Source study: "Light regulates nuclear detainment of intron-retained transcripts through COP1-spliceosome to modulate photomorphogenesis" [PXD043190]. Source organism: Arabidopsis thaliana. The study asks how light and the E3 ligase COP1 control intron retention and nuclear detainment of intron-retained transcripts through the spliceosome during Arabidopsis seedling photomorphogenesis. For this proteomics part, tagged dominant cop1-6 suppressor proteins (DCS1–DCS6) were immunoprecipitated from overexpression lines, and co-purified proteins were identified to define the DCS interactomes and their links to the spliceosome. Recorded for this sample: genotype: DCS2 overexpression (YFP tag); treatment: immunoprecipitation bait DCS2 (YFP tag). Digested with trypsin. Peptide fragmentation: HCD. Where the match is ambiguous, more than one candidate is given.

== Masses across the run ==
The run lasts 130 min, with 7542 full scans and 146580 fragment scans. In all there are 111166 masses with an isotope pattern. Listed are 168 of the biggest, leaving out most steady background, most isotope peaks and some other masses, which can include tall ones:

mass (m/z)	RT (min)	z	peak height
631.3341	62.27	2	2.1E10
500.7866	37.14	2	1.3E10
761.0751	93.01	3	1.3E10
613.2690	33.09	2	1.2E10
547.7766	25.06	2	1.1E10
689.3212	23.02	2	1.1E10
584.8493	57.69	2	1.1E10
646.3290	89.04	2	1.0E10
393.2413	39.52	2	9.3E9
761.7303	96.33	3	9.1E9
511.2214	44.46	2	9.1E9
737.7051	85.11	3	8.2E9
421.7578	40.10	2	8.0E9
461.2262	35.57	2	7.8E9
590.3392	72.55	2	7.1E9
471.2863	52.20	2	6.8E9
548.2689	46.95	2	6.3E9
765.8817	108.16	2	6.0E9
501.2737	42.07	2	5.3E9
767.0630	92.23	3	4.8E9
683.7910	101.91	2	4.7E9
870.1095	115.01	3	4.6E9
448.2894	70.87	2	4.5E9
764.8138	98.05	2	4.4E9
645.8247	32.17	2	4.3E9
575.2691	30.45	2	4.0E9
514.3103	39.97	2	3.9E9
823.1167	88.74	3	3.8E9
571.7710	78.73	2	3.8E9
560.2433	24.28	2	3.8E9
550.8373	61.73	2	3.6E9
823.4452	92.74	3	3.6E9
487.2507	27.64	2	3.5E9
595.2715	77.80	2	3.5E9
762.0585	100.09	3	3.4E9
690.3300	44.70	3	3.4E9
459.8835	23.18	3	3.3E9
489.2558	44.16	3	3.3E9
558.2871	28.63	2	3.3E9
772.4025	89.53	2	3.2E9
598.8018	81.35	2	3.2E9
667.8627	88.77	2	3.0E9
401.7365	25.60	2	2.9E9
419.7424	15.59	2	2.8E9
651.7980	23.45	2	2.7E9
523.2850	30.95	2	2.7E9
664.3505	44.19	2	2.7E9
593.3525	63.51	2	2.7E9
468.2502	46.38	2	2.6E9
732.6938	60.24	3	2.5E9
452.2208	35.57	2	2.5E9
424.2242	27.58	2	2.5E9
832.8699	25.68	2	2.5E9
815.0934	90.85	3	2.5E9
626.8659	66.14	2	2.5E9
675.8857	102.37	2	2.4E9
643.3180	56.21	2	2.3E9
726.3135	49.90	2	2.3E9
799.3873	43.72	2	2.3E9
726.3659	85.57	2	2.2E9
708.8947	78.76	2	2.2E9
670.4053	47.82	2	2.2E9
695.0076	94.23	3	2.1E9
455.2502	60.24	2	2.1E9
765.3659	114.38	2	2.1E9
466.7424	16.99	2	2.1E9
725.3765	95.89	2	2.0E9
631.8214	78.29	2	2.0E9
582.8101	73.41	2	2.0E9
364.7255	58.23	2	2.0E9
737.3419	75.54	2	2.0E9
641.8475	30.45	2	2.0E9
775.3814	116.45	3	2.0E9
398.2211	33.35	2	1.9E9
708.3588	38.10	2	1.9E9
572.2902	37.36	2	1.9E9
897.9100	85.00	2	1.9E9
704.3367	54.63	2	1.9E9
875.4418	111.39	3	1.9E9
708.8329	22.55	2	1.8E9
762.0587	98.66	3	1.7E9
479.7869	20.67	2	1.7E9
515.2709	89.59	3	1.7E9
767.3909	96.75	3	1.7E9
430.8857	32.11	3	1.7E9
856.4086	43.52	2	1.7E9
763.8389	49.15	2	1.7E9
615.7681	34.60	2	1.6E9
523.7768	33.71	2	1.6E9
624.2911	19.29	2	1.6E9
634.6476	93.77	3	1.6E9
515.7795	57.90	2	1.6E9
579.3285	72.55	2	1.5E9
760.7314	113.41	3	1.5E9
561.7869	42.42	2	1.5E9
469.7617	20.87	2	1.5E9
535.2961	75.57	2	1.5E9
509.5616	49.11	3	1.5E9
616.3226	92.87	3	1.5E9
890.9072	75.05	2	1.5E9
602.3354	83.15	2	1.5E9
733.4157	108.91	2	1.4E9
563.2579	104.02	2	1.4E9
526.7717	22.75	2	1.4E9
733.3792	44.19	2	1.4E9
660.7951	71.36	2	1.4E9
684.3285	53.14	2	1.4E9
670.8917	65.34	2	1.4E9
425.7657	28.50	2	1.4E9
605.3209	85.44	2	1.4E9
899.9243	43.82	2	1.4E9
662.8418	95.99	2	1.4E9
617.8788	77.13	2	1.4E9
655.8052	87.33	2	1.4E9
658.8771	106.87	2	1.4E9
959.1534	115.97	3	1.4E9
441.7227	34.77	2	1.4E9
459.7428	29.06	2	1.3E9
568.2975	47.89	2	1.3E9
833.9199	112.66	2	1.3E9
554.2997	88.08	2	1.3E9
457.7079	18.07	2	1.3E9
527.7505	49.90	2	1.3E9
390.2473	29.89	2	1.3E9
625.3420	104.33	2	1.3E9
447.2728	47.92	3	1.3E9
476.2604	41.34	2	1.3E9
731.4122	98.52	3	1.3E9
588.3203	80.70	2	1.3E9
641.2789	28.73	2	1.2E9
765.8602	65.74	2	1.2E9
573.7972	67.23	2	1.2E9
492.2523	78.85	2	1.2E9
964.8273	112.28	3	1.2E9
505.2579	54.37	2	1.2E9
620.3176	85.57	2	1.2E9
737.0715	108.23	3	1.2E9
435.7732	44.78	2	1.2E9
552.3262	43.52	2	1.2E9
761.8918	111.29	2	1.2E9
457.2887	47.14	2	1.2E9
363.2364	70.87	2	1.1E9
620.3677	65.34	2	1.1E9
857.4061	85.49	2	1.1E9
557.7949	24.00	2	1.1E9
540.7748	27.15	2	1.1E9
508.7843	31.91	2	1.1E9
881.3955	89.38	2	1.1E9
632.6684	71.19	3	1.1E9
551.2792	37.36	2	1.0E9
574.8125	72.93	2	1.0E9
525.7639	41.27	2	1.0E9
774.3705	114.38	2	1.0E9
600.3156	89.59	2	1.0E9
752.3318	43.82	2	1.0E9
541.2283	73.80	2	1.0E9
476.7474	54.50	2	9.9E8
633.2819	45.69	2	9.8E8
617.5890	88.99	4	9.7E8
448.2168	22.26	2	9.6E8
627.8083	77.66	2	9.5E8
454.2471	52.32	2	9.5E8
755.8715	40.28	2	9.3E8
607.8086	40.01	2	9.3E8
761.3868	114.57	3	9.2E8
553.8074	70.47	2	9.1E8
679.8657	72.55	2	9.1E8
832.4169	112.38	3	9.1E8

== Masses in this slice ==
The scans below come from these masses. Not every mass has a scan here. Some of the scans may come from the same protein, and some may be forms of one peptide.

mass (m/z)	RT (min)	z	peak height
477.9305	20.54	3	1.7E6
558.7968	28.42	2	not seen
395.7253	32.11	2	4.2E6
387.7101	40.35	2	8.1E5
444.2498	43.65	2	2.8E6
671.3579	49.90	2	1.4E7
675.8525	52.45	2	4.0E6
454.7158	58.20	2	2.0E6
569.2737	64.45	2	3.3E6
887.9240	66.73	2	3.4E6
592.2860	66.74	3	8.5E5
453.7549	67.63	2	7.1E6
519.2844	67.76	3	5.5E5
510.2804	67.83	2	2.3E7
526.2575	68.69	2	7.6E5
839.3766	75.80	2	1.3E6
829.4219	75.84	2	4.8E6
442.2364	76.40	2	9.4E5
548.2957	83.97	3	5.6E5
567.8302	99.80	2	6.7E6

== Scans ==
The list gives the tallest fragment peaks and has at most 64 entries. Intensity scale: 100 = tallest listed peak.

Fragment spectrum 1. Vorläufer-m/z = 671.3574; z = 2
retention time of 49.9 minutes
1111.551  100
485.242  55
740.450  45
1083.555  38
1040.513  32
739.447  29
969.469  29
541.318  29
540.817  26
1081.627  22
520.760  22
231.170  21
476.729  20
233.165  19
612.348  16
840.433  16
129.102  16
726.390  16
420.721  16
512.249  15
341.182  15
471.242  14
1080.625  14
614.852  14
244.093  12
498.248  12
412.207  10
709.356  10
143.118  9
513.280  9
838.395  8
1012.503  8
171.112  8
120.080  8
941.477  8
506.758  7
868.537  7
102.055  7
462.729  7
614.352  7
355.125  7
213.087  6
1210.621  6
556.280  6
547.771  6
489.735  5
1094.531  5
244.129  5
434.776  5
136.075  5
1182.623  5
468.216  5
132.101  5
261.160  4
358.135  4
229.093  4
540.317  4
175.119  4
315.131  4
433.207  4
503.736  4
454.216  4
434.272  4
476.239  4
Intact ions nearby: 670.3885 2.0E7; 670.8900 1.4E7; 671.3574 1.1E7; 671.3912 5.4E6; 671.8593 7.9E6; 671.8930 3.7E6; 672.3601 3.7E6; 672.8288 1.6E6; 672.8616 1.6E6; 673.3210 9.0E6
Putative IDs:
- LRNEVNNEAAVL (confident, 99%)
Peaks accounted for: 102.055 = imm. E, 132.101 = y1, 143.118 = internal-AV-CO, 171.112 = internal-AV, 229.093 = internal-NN, 231.170 = y2, 244.093 = internal-NE, 315.131 = internal-NEA, 358.135 = internal-NNE, 412.207 = b7-NH3 2+, 420.721 = b7 2+, 476.239 = b8-H2O 2+, 476.729 = b8-NH3 2+, 485.242 = b8 2+, 512.249 = b9-NH3 2+, 513.280 = b4, 520.760 = b9 2+, 547.771 = b10-NH3 2+, 556.280 = b10 2+, 612.348 = b5, 726.390 = b6, 840.433 = b7, 941.477 = a8, 969.469 = b8, 1040.513 = b9, 1083.555 = a10, 1094.531 = b10-NH3, 1111.551 = b10, 1182.623 = a11, 1210.621 = b11

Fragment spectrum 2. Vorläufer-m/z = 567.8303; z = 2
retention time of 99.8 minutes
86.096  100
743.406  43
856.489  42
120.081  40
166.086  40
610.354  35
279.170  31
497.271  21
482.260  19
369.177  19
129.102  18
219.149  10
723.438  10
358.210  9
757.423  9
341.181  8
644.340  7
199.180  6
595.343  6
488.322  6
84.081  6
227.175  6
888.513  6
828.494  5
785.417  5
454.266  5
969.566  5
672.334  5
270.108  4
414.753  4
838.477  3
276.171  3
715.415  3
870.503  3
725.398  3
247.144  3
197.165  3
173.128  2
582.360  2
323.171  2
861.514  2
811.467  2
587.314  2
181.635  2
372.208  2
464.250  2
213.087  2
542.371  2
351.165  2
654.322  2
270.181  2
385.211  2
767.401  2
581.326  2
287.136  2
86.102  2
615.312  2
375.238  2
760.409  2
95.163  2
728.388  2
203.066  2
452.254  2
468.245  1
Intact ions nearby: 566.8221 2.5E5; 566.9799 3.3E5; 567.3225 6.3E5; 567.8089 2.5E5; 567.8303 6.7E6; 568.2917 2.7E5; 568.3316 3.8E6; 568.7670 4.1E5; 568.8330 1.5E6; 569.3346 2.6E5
Putative IDs:
- VFKPDGVILF (confident, 99%)
Peaks accounted for: 84.081 = imm. K-NH3, 86.096 = imm. L/I, 120.081 = imm. F, 166.086 = y1, 199.180 = internal-IL-CO, 213.087 = internal-PD, 219.149 = a2, 227.175 = internal-IL, 247.144 = b2, 270.108 = internal-PDG, 270.181 = internal-GVI, 276.171 = internal-FK, 279.170 = y2, 341.181 = internal-KPD, 358.210 = b3-NH3, 369.177 = internal-PDGV, 372.208 = b7 2+, 375.238 = b3, 482.260 = internal-PDGVI, 587.314 = b5, 595.343 = internal-PDGVIL, 644.340 = b6, 715.415 = a7, 725.398 = b7-H2O, 743.406 = b7, 760.409 = y7, 828.494 = a8, 838.477 = b8-H2O, 856.489 = b8, 870.503 = y8-H2O, 888.513 = y8, 969.566 = b9

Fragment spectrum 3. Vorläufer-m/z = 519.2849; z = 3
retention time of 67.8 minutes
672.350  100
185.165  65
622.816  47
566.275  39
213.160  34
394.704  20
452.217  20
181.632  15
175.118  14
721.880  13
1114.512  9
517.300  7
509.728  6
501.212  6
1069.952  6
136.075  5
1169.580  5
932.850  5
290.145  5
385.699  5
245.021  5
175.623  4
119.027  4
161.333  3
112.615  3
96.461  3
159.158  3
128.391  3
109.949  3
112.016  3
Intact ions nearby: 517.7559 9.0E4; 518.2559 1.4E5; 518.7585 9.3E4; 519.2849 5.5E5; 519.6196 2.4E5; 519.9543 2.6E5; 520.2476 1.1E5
Putative IDs:
- LVVILDDVNREDR (confident, 99%)
Peaks accounted for: 175.118 = y1, 185.165 = a2, 213.160 = b2, 290.145 = y2, 385.699 = y6-H2O 2+, 394.704 = y6 2+, 452.217 = y7 2+, 501.212 = y8-NH3 2+, 509.728 = y8 2+, 566.275 = y9 2+, 622.816 = y10 2+, 672.350 = y11 2+, 721.880 = y12 2+, 1114.512 = y9-NH3

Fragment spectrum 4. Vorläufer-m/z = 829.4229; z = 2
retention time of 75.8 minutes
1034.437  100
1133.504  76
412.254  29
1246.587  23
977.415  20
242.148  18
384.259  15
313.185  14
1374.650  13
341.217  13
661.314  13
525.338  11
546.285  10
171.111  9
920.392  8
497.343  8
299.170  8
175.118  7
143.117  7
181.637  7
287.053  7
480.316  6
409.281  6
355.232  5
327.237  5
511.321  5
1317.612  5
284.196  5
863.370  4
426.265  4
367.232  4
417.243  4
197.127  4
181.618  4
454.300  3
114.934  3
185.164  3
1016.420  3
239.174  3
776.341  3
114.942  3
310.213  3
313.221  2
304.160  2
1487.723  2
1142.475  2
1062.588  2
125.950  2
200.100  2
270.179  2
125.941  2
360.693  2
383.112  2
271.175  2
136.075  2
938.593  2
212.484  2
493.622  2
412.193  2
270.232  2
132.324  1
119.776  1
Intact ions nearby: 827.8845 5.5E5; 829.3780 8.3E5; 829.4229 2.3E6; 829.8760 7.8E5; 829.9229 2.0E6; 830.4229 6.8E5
Putative IDs:
- AVLGAIVGGGSDDEIER (confident, 99%)
Peaks accounted for: 143.117 = a2, 171.111 = b2, 175.118 = y1, 242.148 = internal-LGA, 270.179 = internal-VLG, 284.196 = b3, 304.160 = y2, 313.221 = a4, 341.217 = b4, 355.232 = internal-LGAI, 384.259 = a5, 412.254 = b5, 417.243 = y3, 497.343 = a6, 525.338 = b6, 546.285 = y4, 661.314 = y5, 776.341 = y6, 863.370 = y7, 920.392 = y8, 977.415 = y9, 1016.420 = y10-H2O, 1034.437 = y10, 1133.504 = y11, 1246.587 = y12, 1317.612 = y13, 1374.650 = y14, 1487.723 = y15

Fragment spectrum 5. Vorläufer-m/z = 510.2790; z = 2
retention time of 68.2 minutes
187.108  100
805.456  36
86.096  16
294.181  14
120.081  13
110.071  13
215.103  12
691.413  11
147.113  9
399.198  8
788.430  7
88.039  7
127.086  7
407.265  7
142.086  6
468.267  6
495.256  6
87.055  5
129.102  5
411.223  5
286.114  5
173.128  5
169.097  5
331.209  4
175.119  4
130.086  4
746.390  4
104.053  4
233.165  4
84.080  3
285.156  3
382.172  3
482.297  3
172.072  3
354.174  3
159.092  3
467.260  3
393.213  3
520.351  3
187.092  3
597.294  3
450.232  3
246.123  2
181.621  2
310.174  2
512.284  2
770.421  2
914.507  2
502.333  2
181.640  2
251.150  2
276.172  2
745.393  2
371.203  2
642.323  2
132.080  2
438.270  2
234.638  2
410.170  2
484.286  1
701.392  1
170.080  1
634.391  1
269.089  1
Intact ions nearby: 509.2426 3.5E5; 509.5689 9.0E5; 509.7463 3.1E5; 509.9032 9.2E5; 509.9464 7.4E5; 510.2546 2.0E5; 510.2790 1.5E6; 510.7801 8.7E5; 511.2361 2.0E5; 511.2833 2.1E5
Putative IDs:
- DVNGNLLFK (confident, 99%)
Peaks accounted for: 84.080 = imm. K-NH3, 86.096 = imm. L/I, 87.055 = imm. N, 88.039 = a1, 120.081 = imm. F, 129.102 = y1-H2O, 130.086 = y1-NH3, 147.113 = y1, 172.072 = internal-NG, 187.108 = a2, 215.103 = b2, 276.172 = y2-H2O, 285.156 = internal-GNL, 286.114 = internal-NGN, 294.181 = y2, 399.198 = internal-NGNL, 407.265 = y3, 520.351 = y4, 634.391 = y5, 691.413 = y6, 788.430 = y7-NH3, 805.456 = y7

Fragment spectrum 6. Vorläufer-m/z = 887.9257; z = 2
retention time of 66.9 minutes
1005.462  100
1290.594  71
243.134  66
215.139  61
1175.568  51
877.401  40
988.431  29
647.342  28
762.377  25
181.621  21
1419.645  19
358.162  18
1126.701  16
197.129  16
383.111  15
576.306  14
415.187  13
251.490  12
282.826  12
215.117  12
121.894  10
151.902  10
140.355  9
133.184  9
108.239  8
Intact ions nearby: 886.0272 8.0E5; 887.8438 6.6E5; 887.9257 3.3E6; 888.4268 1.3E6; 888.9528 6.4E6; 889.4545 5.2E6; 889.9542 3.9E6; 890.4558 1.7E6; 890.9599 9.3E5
Putative IDs:
- EILEDGIQDDASNVTR (confident, 99%)
Peaks accounted for: 215.139 = a2, 243.134 = b2, 358.162 = internal-LED, 576.306 = y5, 647.342 = y6, 762.377 = y7, 877.401 = y8, 988.431 = y9-NH3, 1005.462 = y9, 1175.568 = y11, 1290.594 = y12, 1419.645 = y13

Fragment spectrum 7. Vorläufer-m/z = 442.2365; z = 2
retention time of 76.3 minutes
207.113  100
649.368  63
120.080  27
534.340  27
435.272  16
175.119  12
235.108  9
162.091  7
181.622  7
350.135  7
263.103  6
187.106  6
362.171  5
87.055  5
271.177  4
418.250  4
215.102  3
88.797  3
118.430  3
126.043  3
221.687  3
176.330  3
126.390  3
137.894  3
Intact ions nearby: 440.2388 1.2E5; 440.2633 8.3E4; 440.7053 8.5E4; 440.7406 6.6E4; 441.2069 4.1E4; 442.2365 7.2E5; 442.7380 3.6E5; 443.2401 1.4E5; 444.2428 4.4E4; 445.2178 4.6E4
Putative IDs:
- SFDVFIR (probable, 95%)
Peaks accounted for: 120.080 = imm. F, 175.119 = y1, 187.106 = internal-DV-CO, 207.113 = a2, 215.102 = internal-DV, 235.108 = b2, 263.103 = internal-FD, 271.177 = y2-NH3, 350.135 = b3, 362.171 = internal-FDV, 418.250 = y3-NH3, 435.272 = y3, 534.340 = y4, 649.368 = y5

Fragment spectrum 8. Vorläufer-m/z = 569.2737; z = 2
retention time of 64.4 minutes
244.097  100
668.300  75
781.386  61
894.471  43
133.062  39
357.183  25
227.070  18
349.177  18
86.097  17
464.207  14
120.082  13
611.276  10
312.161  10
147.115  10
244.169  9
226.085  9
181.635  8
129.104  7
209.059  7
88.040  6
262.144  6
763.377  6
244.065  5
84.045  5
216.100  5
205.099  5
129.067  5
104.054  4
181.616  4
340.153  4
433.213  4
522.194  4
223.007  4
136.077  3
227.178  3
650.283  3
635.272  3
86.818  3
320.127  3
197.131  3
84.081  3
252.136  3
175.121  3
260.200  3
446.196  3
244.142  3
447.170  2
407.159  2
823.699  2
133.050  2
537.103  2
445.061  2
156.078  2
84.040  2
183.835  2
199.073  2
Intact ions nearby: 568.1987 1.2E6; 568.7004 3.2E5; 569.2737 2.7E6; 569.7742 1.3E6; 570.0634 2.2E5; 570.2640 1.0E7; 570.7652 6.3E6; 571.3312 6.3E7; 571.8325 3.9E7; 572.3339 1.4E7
Putative IDs:
- DQLLGFDSDK (confident, 99%)
Peaks accounted for: 84.045 = imm. Q-NH3, 84.081 = imm. K-NH3, 86.097 = imm. L/I, 88.040 = a1, 120.082 = imm. F, 129.104 = y1-H2O, 147.115 = y1, 205.099 = internal-GF, 216.100 = a2, 226.085 = b2-H2O, 227.070 = b2-NH3, 227.178 = internal-LL, 244.097 = b2, 262.144 = y2, 320.127 = internal-GFD, 340.153 = b3-NH3, 349.177 = y3, 357.183 = b3, 433.213 = internal-LGFD, 446.196 = y4-H2O, 464.207 = y4, 611.276 = y5, 650.283 = y6-H2O, 668.300 = y6, 763.377 = y7-H2O, 781.386 = y7, 894.471 = y8

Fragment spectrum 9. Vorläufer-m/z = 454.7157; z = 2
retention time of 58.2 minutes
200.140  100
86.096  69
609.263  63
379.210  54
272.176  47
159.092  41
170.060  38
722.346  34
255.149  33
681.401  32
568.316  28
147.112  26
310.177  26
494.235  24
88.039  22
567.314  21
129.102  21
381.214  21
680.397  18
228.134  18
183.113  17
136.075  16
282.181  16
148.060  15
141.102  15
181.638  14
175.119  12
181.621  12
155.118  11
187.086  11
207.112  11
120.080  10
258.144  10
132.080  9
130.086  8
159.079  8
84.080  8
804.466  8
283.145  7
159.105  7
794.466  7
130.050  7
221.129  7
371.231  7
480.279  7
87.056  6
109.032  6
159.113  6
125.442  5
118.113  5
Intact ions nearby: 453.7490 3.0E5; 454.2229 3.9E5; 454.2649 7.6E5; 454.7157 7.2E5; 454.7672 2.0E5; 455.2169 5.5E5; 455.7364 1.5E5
Putative IDs:
- WIDDGFR (confident, 98%)
Peaks accounted for: 86.096 = imm. L/I, 88.039 = imm. D, 120.080 = imm. F, 159.092 = imm. W, 175.119 = y1, 272.176 = a2, 379.210 = y3, 494.235 = y4, 609.263 = y5, 722.346 = y6

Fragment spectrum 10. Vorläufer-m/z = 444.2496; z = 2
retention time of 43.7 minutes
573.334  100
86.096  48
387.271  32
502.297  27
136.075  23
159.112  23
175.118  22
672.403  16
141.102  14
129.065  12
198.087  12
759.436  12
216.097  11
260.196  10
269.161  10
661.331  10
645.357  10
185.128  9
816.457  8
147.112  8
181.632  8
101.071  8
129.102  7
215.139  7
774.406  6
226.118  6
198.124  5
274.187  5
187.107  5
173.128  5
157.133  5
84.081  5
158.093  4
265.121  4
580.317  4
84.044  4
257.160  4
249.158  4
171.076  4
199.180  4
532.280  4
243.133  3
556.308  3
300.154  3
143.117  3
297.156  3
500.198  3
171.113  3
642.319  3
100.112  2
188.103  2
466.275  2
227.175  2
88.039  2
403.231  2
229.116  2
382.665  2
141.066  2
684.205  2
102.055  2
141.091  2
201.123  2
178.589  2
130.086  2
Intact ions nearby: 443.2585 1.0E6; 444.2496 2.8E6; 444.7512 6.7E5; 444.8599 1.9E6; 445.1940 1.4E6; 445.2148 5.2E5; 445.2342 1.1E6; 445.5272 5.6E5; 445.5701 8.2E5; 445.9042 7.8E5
Putative IDs:
- AGSVADLVR (confident, 99%)
Peaks accounted for: 86.096 = imm. L/I, 88.039 = imm. D, 101.071 = a2, 129.065 = b2, 143.117 = internal-VA-CO, 158.093 = y1-NH3, 159.112 = internal-SV-CO, 171.113 = internal-VA, 175.118 = y1, 187.107 = internal-SV, 188.103 = a3, 198.087 = b3-H2O, 201.123 = internal-DL-CO, 216.097 = b3, 229.116 = internal-DL, 257.160 = y2-NH3, 274.187 = y2, 297.156 = b4-H2O, 300.154 = internal-ADL, 387.271 = y3, 502.297 = y4, 556.308 = y5-NH3, 573.334 = y5, 672.403 = y6, 759.436 = y7, 816.457 = y8

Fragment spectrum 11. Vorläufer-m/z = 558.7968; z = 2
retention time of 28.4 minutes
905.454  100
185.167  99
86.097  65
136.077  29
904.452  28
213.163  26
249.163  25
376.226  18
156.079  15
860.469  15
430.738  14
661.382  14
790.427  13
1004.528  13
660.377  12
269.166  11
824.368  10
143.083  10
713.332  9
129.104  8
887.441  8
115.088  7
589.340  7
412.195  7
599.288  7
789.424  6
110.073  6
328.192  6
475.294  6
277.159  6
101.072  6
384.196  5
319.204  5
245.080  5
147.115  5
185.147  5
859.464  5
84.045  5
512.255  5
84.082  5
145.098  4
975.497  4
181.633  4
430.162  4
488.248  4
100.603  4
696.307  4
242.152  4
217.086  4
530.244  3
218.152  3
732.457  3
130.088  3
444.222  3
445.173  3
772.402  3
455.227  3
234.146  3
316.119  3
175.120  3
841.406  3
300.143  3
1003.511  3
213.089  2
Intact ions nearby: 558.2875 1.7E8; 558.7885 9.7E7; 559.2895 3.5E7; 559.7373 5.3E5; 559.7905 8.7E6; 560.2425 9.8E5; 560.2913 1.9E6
Putative IDs:
- LVDEANVGTAK (confident, 99%)
Peaks accounted for: 84.045 = imm. E-H2O, 84.082 = imm. K-NH3, 86.097 = imm. L/I, 129.104 = y1-H2O, 130.088 = y1-NH3, 147.115 = y1, 185.167 = a2, 213.163 = b2, 217.086 = internal-DE-CO, 218.152 = y2, 245.080 = internal-DE, 316.119 = internal-DEA, 319.204 = y3, 328.192 = b3, 376.226 = y4, 430.162 = internal-DEAN, 444.222 = y9-NH3 2+, 475.294 = y5, 589.340 = y6, 660.377 = y7, 772.402 = y8-NH3, 789.424 = y8, 904.452 = y9, 1003.511 = y10

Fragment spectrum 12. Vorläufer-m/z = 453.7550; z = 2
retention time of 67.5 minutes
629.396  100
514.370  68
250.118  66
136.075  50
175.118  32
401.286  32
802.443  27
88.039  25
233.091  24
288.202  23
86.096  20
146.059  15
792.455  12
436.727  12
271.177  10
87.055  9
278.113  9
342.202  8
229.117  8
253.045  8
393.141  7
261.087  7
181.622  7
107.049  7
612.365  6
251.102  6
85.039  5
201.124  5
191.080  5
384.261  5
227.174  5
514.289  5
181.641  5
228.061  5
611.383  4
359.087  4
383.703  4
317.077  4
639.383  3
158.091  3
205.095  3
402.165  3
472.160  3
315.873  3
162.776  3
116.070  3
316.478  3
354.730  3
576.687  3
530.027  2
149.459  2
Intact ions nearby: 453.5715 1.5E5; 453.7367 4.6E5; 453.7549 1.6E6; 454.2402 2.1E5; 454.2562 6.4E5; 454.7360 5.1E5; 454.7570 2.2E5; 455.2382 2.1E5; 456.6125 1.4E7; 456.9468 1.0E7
Putative IDs:
- NYDLLLR (confident, 99%)
Peaks accounted for: 86.096 = imm. L/I, 87.055 = a1, 88.039 = imm. D, 136.075 = imm. Y, 158.091 = y1-NH3, 175.118 = y1, 201.124 = internal-DL-CO, 227.174 = internal-LL, 229.117 = internal-DL, 250.118 = a2, 261.087 = b2-NH3, 271.177 = y2-NH3, 278.113 = b2, 288.202 = y2, 342.202 = internal-DLL, 384.261 = y3-NH3, 393.141 = b3, 401.286 = y3, 514.370 = y4, 611.383 = y5-H2O, 612.365 = y5-NH3, 629.396 = y5, 792.455 = y6

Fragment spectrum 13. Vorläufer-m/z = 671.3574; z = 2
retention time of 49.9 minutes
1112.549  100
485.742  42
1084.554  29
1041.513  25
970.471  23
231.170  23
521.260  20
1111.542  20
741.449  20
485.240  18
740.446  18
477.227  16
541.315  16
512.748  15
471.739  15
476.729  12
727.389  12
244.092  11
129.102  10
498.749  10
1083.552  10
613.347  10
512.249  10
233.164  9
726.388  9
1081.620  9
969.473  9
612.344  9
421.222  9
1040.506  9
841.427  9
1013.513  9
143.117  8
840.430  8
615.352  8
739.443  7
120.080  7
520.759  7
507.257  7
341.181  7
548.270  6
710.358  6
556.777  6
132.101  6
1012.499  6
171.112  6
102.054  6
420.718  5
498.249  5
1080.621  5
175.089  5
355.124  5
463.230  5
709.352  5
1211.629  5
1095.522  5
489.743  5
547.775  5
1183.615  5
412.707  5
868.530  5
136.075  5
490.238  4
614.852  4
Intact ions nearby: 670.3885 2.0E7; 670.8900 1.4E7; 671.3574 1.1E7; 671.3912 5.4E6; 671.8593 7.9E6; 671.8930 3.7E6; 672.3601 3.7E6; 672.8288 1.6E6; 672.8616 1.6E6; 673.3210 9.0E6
The same precursor as scan 1 and at about the same time. Recurring here: that scan's b7 2+, b8, b8 2+, b9, b9 2+, b10, y1 and y2.
Putative IDs:
- LRNEVNNEAAVL (confident, 99%)
Peaks accounted for: 102.054 = imm. E, 132.101 = y1, 231.170 = y2, 420.718 = b7 2+, 476.729 = b8-NH3 2+, 485.240 = b8 2+, 512.249 = b9-NH3 2+, 520.759 = b9 2+, 612.344 = b5, 726.388 = b6, 840.430 = b7, 841.427 = b7 isotope, 969.473 = b8, 1040.506 = b9, 1083.552 = a10, 1111.542 = b10

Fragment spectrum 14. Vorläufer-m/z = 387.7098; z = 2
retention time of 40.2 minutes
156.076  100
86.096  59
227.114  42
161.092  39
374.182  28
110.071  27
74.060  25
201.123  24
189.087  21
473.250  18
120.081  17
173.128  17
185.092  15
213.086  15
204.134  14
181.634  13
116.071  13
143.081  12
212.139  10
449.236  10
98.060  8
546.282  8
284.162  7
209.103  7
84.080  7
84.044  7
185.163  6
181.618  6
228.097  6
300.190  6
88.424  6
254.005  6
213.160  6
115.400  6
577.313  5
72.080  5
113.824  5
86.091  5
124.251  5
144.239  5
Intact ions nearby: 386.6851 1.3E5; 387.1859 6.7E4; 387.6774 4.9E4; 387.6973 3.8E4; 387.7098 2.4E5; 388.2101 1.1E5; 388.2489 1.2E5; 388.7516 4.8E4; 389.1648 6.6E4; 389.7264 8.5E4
Putative IDs:
- TSIVFAH (confident, 98%)
Peaks accounted for: 72.080 = imm. V, 74.060 = a1, 86.096 = imm. L/I, 110.071 = imm. H, 120.081 = imm. F, 156.076 = y1, 161.092 = a2, 173.128 = internal-SI-CO, 185.163 = internal-IV-CO, 189.087 = b2, 201.123 = internal-SI, 209.103 = y2-H2O, 213.160 = internal-IV, 227.114 = y2, 284.162 = b3-H2O, 300.190 = internal-SIV, 374.182 = y3, 473.250 = y4

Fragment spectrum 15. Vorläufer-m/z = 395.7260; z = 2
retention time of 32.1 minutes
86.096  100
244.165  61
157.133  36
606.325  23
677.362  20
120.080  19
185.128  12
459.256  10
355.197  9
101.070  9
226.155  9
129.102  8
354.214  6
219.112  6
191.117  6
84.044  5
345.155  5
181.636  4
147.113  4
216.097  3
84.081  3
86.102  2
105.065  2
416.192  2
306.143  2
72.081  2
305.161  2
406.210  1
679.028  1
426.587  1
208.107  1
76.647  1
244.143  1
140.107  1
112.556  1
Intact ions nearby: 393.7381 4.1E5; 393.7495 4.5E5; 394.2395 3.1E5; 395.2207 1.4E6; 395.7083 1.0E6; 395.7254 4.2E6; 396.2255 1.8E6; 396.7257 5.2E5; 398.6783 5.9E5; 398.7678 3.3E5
Putative IDs:
- LAFSQPK (confident, 98%)
Peaks accounted for: 84.044 = imm. Q-NH3, 84.081 = imm. K-NH3, 86.096 = imm. L/I, 101.070 = imm. Q, 120.080 = imm. F, 129.102 = y1-H2O, 147.113 = y1, 157.133 = a2, 185.128 = b2, 191.117 = internal-AF-CO, 216.097 = internal-SQ, 219.112 = internal-AF, 226.155 = y2-H2O, 244.165 = y2, 306.143 = internal-AFS, 354.214 = y3-H2O, 355.197 = y3-NH3, 459.256 = y4, 606.325 = y5, 677.362 = y6

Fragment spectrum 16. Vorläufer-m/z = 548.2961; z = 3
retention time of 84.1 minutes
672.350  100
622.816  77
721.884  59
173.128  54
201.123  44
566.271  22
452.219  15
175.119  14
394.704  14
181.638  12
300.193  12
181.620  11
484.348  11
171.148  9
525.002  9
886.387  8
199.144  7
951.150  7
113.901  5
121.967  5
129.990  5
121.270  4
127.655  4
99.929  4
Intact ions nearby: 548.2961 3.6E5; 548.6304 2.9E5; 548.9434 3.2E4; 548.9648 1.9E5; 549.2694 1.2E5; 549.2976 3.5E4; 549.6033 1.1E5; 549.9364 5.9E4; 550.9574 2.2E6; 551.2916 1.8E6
Relative to scan 3, the neutral mass is about 87.03 Da heavier. Shared peaks include scan 3's y1, y6 2+, y7 2+, y9 2+, y10 2+, y11 2+ and y12 2+. Shifted by that mass: scan 3's b2 to 300.193 (b3 here).
Putative IDs:
- SLVVILDDVNREDR (confident, 99%)
Peaks accounted for: 171.148 = internal-VV-CO, 173.128 = a2, 175.119 = y1, 199.144 = internal-VV, 201.123 = b2, 300.193 = b3, 394.704 = y6 2+, 452.219 = y7 2+, 566.271 = y9 2+, 622.816 = y10 2+, 672.350 = y11 2+, 721.884 = y12 2+

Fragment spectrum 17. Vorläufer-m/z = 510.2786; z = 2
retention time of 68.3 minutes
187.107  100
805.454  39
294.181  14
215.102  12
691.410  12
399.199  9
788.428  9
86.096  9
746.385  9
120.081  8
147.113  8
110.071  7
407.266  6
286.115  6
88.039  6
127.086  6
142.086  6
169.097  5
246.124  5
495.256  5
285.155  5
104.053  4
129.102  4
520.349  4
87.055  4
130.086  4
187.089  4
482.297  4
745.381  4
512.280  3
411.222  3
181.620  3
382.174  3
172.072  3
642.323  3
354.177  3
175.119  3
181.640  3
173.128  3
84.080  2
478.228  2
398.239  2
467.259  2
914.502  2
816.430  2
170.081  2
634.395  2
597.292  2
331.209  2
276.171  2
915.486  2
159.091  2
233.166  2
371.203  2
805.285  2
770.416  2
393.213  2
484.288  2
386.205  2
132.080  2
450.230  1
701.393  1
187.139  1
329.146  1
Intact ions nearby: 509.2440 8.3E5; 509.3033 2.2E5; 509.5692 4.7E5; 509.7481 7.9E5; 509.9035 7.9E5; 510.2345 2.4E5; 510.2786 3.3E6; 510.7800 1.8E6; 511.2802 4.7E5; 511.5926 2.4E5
Same precursor as scan 5 and at about the same time. Recurring here: that scan's b2, y1, y2, y3, y4, y5, y6 and y7.
Putative IDs:
- DVNGNLLFK (confident, 99%)
Peaks accounted for: 84.080 = imm. K-NH3, 86.096 = imm. L/I, 87.055 = imm. N, 88.039 = a1, 120.081 = imm. F, 129.102 = y1-H2O, 130.086 = y1-NH3, 147.113 = y1, 172.072 = internal-NG, 187.107 = a2, 215.102 = b2, 276.171 = y2-H2O, 285.155 = internal-GNL, 286.115 = internal-NGN, 294.181 = y2, 329.146 = b3, 398.239 = internal-GNLL, 399.199 = internal-NGNL, 407.266 = y3, 520.349 = y4, 634.395 = y5, 691.410 = y6, 788.428 = y7-NH3, 805.454 = y7

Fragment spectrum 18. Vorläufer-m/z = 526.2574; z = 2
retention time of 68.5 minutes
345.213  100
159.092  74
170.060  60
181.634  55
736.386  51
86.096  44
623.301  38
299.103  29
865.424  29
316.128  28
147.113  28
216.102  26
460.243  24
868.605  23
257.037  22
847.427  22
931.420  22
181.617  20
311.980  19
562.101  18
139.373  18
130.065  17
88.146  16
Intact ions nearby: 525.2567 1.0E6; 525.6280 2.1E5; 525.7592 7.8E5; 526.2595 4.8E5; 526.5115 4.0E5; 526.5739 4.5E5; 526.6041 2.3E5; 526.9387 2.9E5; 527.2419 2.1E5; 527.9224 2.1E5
Putative IDs:
- WEIYDPTK (confident, 99%)
Peaks accounted for: 86.096 = imm. L/I, 147.113 = y1, 159.092 = imm. W, 316.128 = b2, 345.213 = y3, 460.243 = y4, 623.301 = y5, 736.386 = y6, 865.424 = y7

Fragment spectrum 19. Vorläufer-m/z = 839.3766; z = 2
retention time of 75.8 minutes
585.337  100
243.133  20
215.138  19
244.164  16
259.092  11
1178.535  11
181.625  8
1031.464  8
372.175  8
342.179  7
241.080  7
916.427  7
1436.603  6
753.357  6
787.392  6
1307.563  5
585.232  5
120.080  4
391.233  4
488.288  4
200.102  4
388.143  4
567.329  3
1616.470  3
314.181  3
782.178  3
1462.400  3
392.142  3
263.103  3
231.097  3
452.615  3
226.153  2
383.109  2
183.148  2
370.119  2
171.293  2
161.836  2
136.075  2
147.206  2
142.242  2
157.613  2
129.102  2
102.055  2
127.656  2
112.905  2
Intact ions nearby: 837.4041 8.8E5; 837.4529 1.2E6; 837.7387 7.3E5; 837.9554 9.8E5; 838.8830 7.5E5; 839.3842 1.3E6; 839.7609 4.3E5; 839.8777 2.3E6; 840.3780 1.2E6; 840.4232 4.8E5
Putative IDs: unknown
Part of the spectrum fits: IEEEFDESDPPFPK, charge 2, m/z 839.88; its peaks: 243.133 = b2, 244.164 = y2, 372.175 = b3, 391.233 = y3, 488.288 = y4, 585.337 = y5, 1031.464 = y9, 1178.535 = y10

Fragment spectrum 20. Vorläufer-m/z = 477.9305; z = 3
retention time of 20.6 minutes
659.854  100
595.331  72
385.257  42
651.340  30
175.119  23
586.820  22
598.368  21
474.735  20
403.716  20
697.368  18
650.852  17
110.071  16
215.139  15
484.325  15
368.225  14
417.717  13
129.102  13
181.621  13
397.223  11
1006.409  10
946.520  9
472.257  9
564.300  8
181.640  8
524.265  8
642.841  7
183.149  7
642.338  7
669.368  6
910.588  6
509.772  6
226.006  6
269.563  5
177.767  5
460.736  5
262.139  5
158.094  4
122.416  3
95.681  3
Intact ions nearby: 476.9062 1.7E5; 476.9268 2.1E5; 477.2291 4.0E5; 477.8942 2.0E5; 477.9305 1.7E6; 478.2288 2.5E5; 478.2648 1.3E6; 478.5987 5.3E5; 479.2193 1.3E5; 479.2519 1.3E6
Putative IDs:
- IESRPNHNVPIR (confident, 99%)
Peaks accounted for: 110.071 = imm. H, 158.094 = y1-NH3, 175.119 = y1, 215.139 = a2, 368.225 = y3-NH3, 385.257 = y3, 397.223 = y10 3+, 417.717 = b7 2+, 472.257 = precursor-NH3 3+, 474.735 = b8 2+, 484.325 = y4, 524.265 = b9 2+, 586.820 = y10-NH3 2+, 595.331 = y10 2+, 598.368 = y5, 650.852 = y11-H2O 2+, 651.340 = y11-NH3 2+, 659.854 = y11 2+, 669.368 = a6, 697.368 = b6, 946.520 = y8

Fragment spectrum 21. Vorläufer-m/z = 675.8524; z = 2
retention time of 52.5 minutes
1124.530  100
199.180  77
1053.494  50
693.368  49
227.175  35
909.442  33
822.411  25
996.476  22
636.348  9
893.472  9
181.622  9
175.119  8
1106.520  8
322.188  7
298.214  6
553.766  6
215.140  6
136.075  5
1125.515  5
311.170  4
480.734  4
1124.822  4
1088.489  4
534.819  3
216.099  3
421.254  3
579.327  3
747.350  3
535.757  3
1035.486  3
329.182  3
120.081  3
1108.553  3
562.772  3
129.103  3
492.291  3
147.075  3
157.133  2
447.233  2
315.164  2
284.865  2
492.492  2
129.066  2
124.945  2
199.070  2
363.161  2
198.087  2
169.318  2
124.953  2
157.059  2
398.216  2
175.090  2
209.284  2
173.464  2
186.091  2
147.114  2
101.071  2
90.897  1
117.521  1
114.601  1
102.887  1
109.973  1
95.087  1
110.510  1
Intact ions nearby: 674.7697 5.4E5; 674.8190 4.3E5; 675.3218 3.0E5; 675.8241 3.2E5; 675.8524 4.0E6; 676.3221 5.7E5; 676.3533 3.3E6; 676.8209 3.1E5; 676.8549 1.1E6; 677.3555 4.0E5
Putative IDs:
- LIAGSSEGGSAVFR (confident, 99%)
Peaks accounted for: 101.071 = internal-AG-CO, 120.081 = imm. F, 129.066 = internal-AG, 175.119 = y1, 198.087 = internal-AGS-H2O, 199.180 = a2, 216.099 = internal-AGS, 227.175 = b2, 298.214 = b3, 315.164 = internal-GSAV, 322.188 = y2, 329.182 = internal-IAGS, 421.254 = y3, 492.291 = y4, 553.766 = y12-H2O 2+, 562.772 = y12 2+, 579.327 = y5, 636.348 = y6, 693.368 = y7, 822.411 = y8, 909.442 = y9, 996.476 = y10, 1035.486 = y11-H2O, 1053.494 = y11, 1106.520 = y12-H2O, 1124.530 = y12

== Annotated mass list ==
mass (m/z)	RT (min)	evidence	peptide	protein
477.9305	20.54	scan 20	IESRPNHNVPIR	ADT3
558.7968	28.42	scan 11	LVDEANVGTAK	ADT3
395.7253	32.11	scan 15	LAFSQPK	HEME2
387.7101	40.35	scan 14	TSIVFAH	ADT3 (or a close relative)
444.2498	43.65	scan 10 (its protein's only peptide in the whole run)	AGSVADLVR	MCD1 (rests on one peptide)
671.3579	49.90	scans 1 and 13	LRNEVNNEAAVL	HEME2
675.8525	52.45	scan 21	LIAGSSEGGSAVFR	At4g26870
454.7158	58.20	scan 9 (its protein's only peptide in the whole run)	WIDDGFR	ALG9 (rests on one peptide)
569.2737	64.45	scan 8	DQLLGFDSDK	GGPPS1
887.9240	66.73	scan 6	EILEDGIQDDASNVTR	ADT3
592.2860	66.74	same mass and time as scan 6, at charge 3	EILEDGIQDDASNVTR	ADT3
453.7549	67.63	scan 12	NYDLLLR	ADT3 (or a close relative)
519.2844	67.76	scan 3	LVVILDDVNREDR	At5g01750
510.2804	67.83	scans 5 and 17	DVNGNLLFK	At5g01750 (or a close relative)
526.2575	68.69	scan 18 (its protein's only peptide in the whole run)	WEIYDPTK	XCT (rests on one peptide)
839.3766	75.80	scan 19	not assigned	-
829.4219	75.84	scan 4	AVLGAIVGGGSDDEIER	GGPPS1
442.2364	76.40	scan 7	SFDVFIR	At4g26870 (or a close relative)
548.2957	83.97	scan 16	SLVVILDDVNREDR	At5g01750
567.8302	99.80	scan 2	VFKPDGVILF	HEME2

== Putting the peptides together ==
- Scans 1, 2, 13 and 15: 3 peptides of Uroporphyrinogen decarboxylase 2, chloroplastic (HEME2, O22886). These scans cover residues 113-122, 178-189 and 217-223 of its 394 residues.
- Scans 3, 5, 16 and 17: 3 peptides of Protein LURP-one-related 15 (At5g01750, Q9LZX1). These scans cover residues 58-66 and 202-215 of its 217 residues. 1 of the peptides could also come from a close relative.
- Scans 4 and 8: 2 peptides of Heterodimeric geranylgeranyl pyrophosphate synthase large subunit 1, chloroplastic (GGPPS1, P34802). These scans cover residues 265-281 and 346-355 of its 371 residues.
- Scans 6, 11, 12, 14 and 20: 5 peptides of Arogenate dehydratase 3, chloroplastic (ADT3, Q9ZUY3). These scans cover residues 182-188, 278-293, 312-318 and 342-364 of its 424 residues. 2 of the peptides could also come from a close relative.
- Scans 7 and 21: 2 peptides of Aspartate--tRNA ligase 1, cytoplasmic (At4g26870, Q8H104). These scans cover residues 254-267 and 446-452 of its 532 residues. 1 of the peptides could also come from a close relative.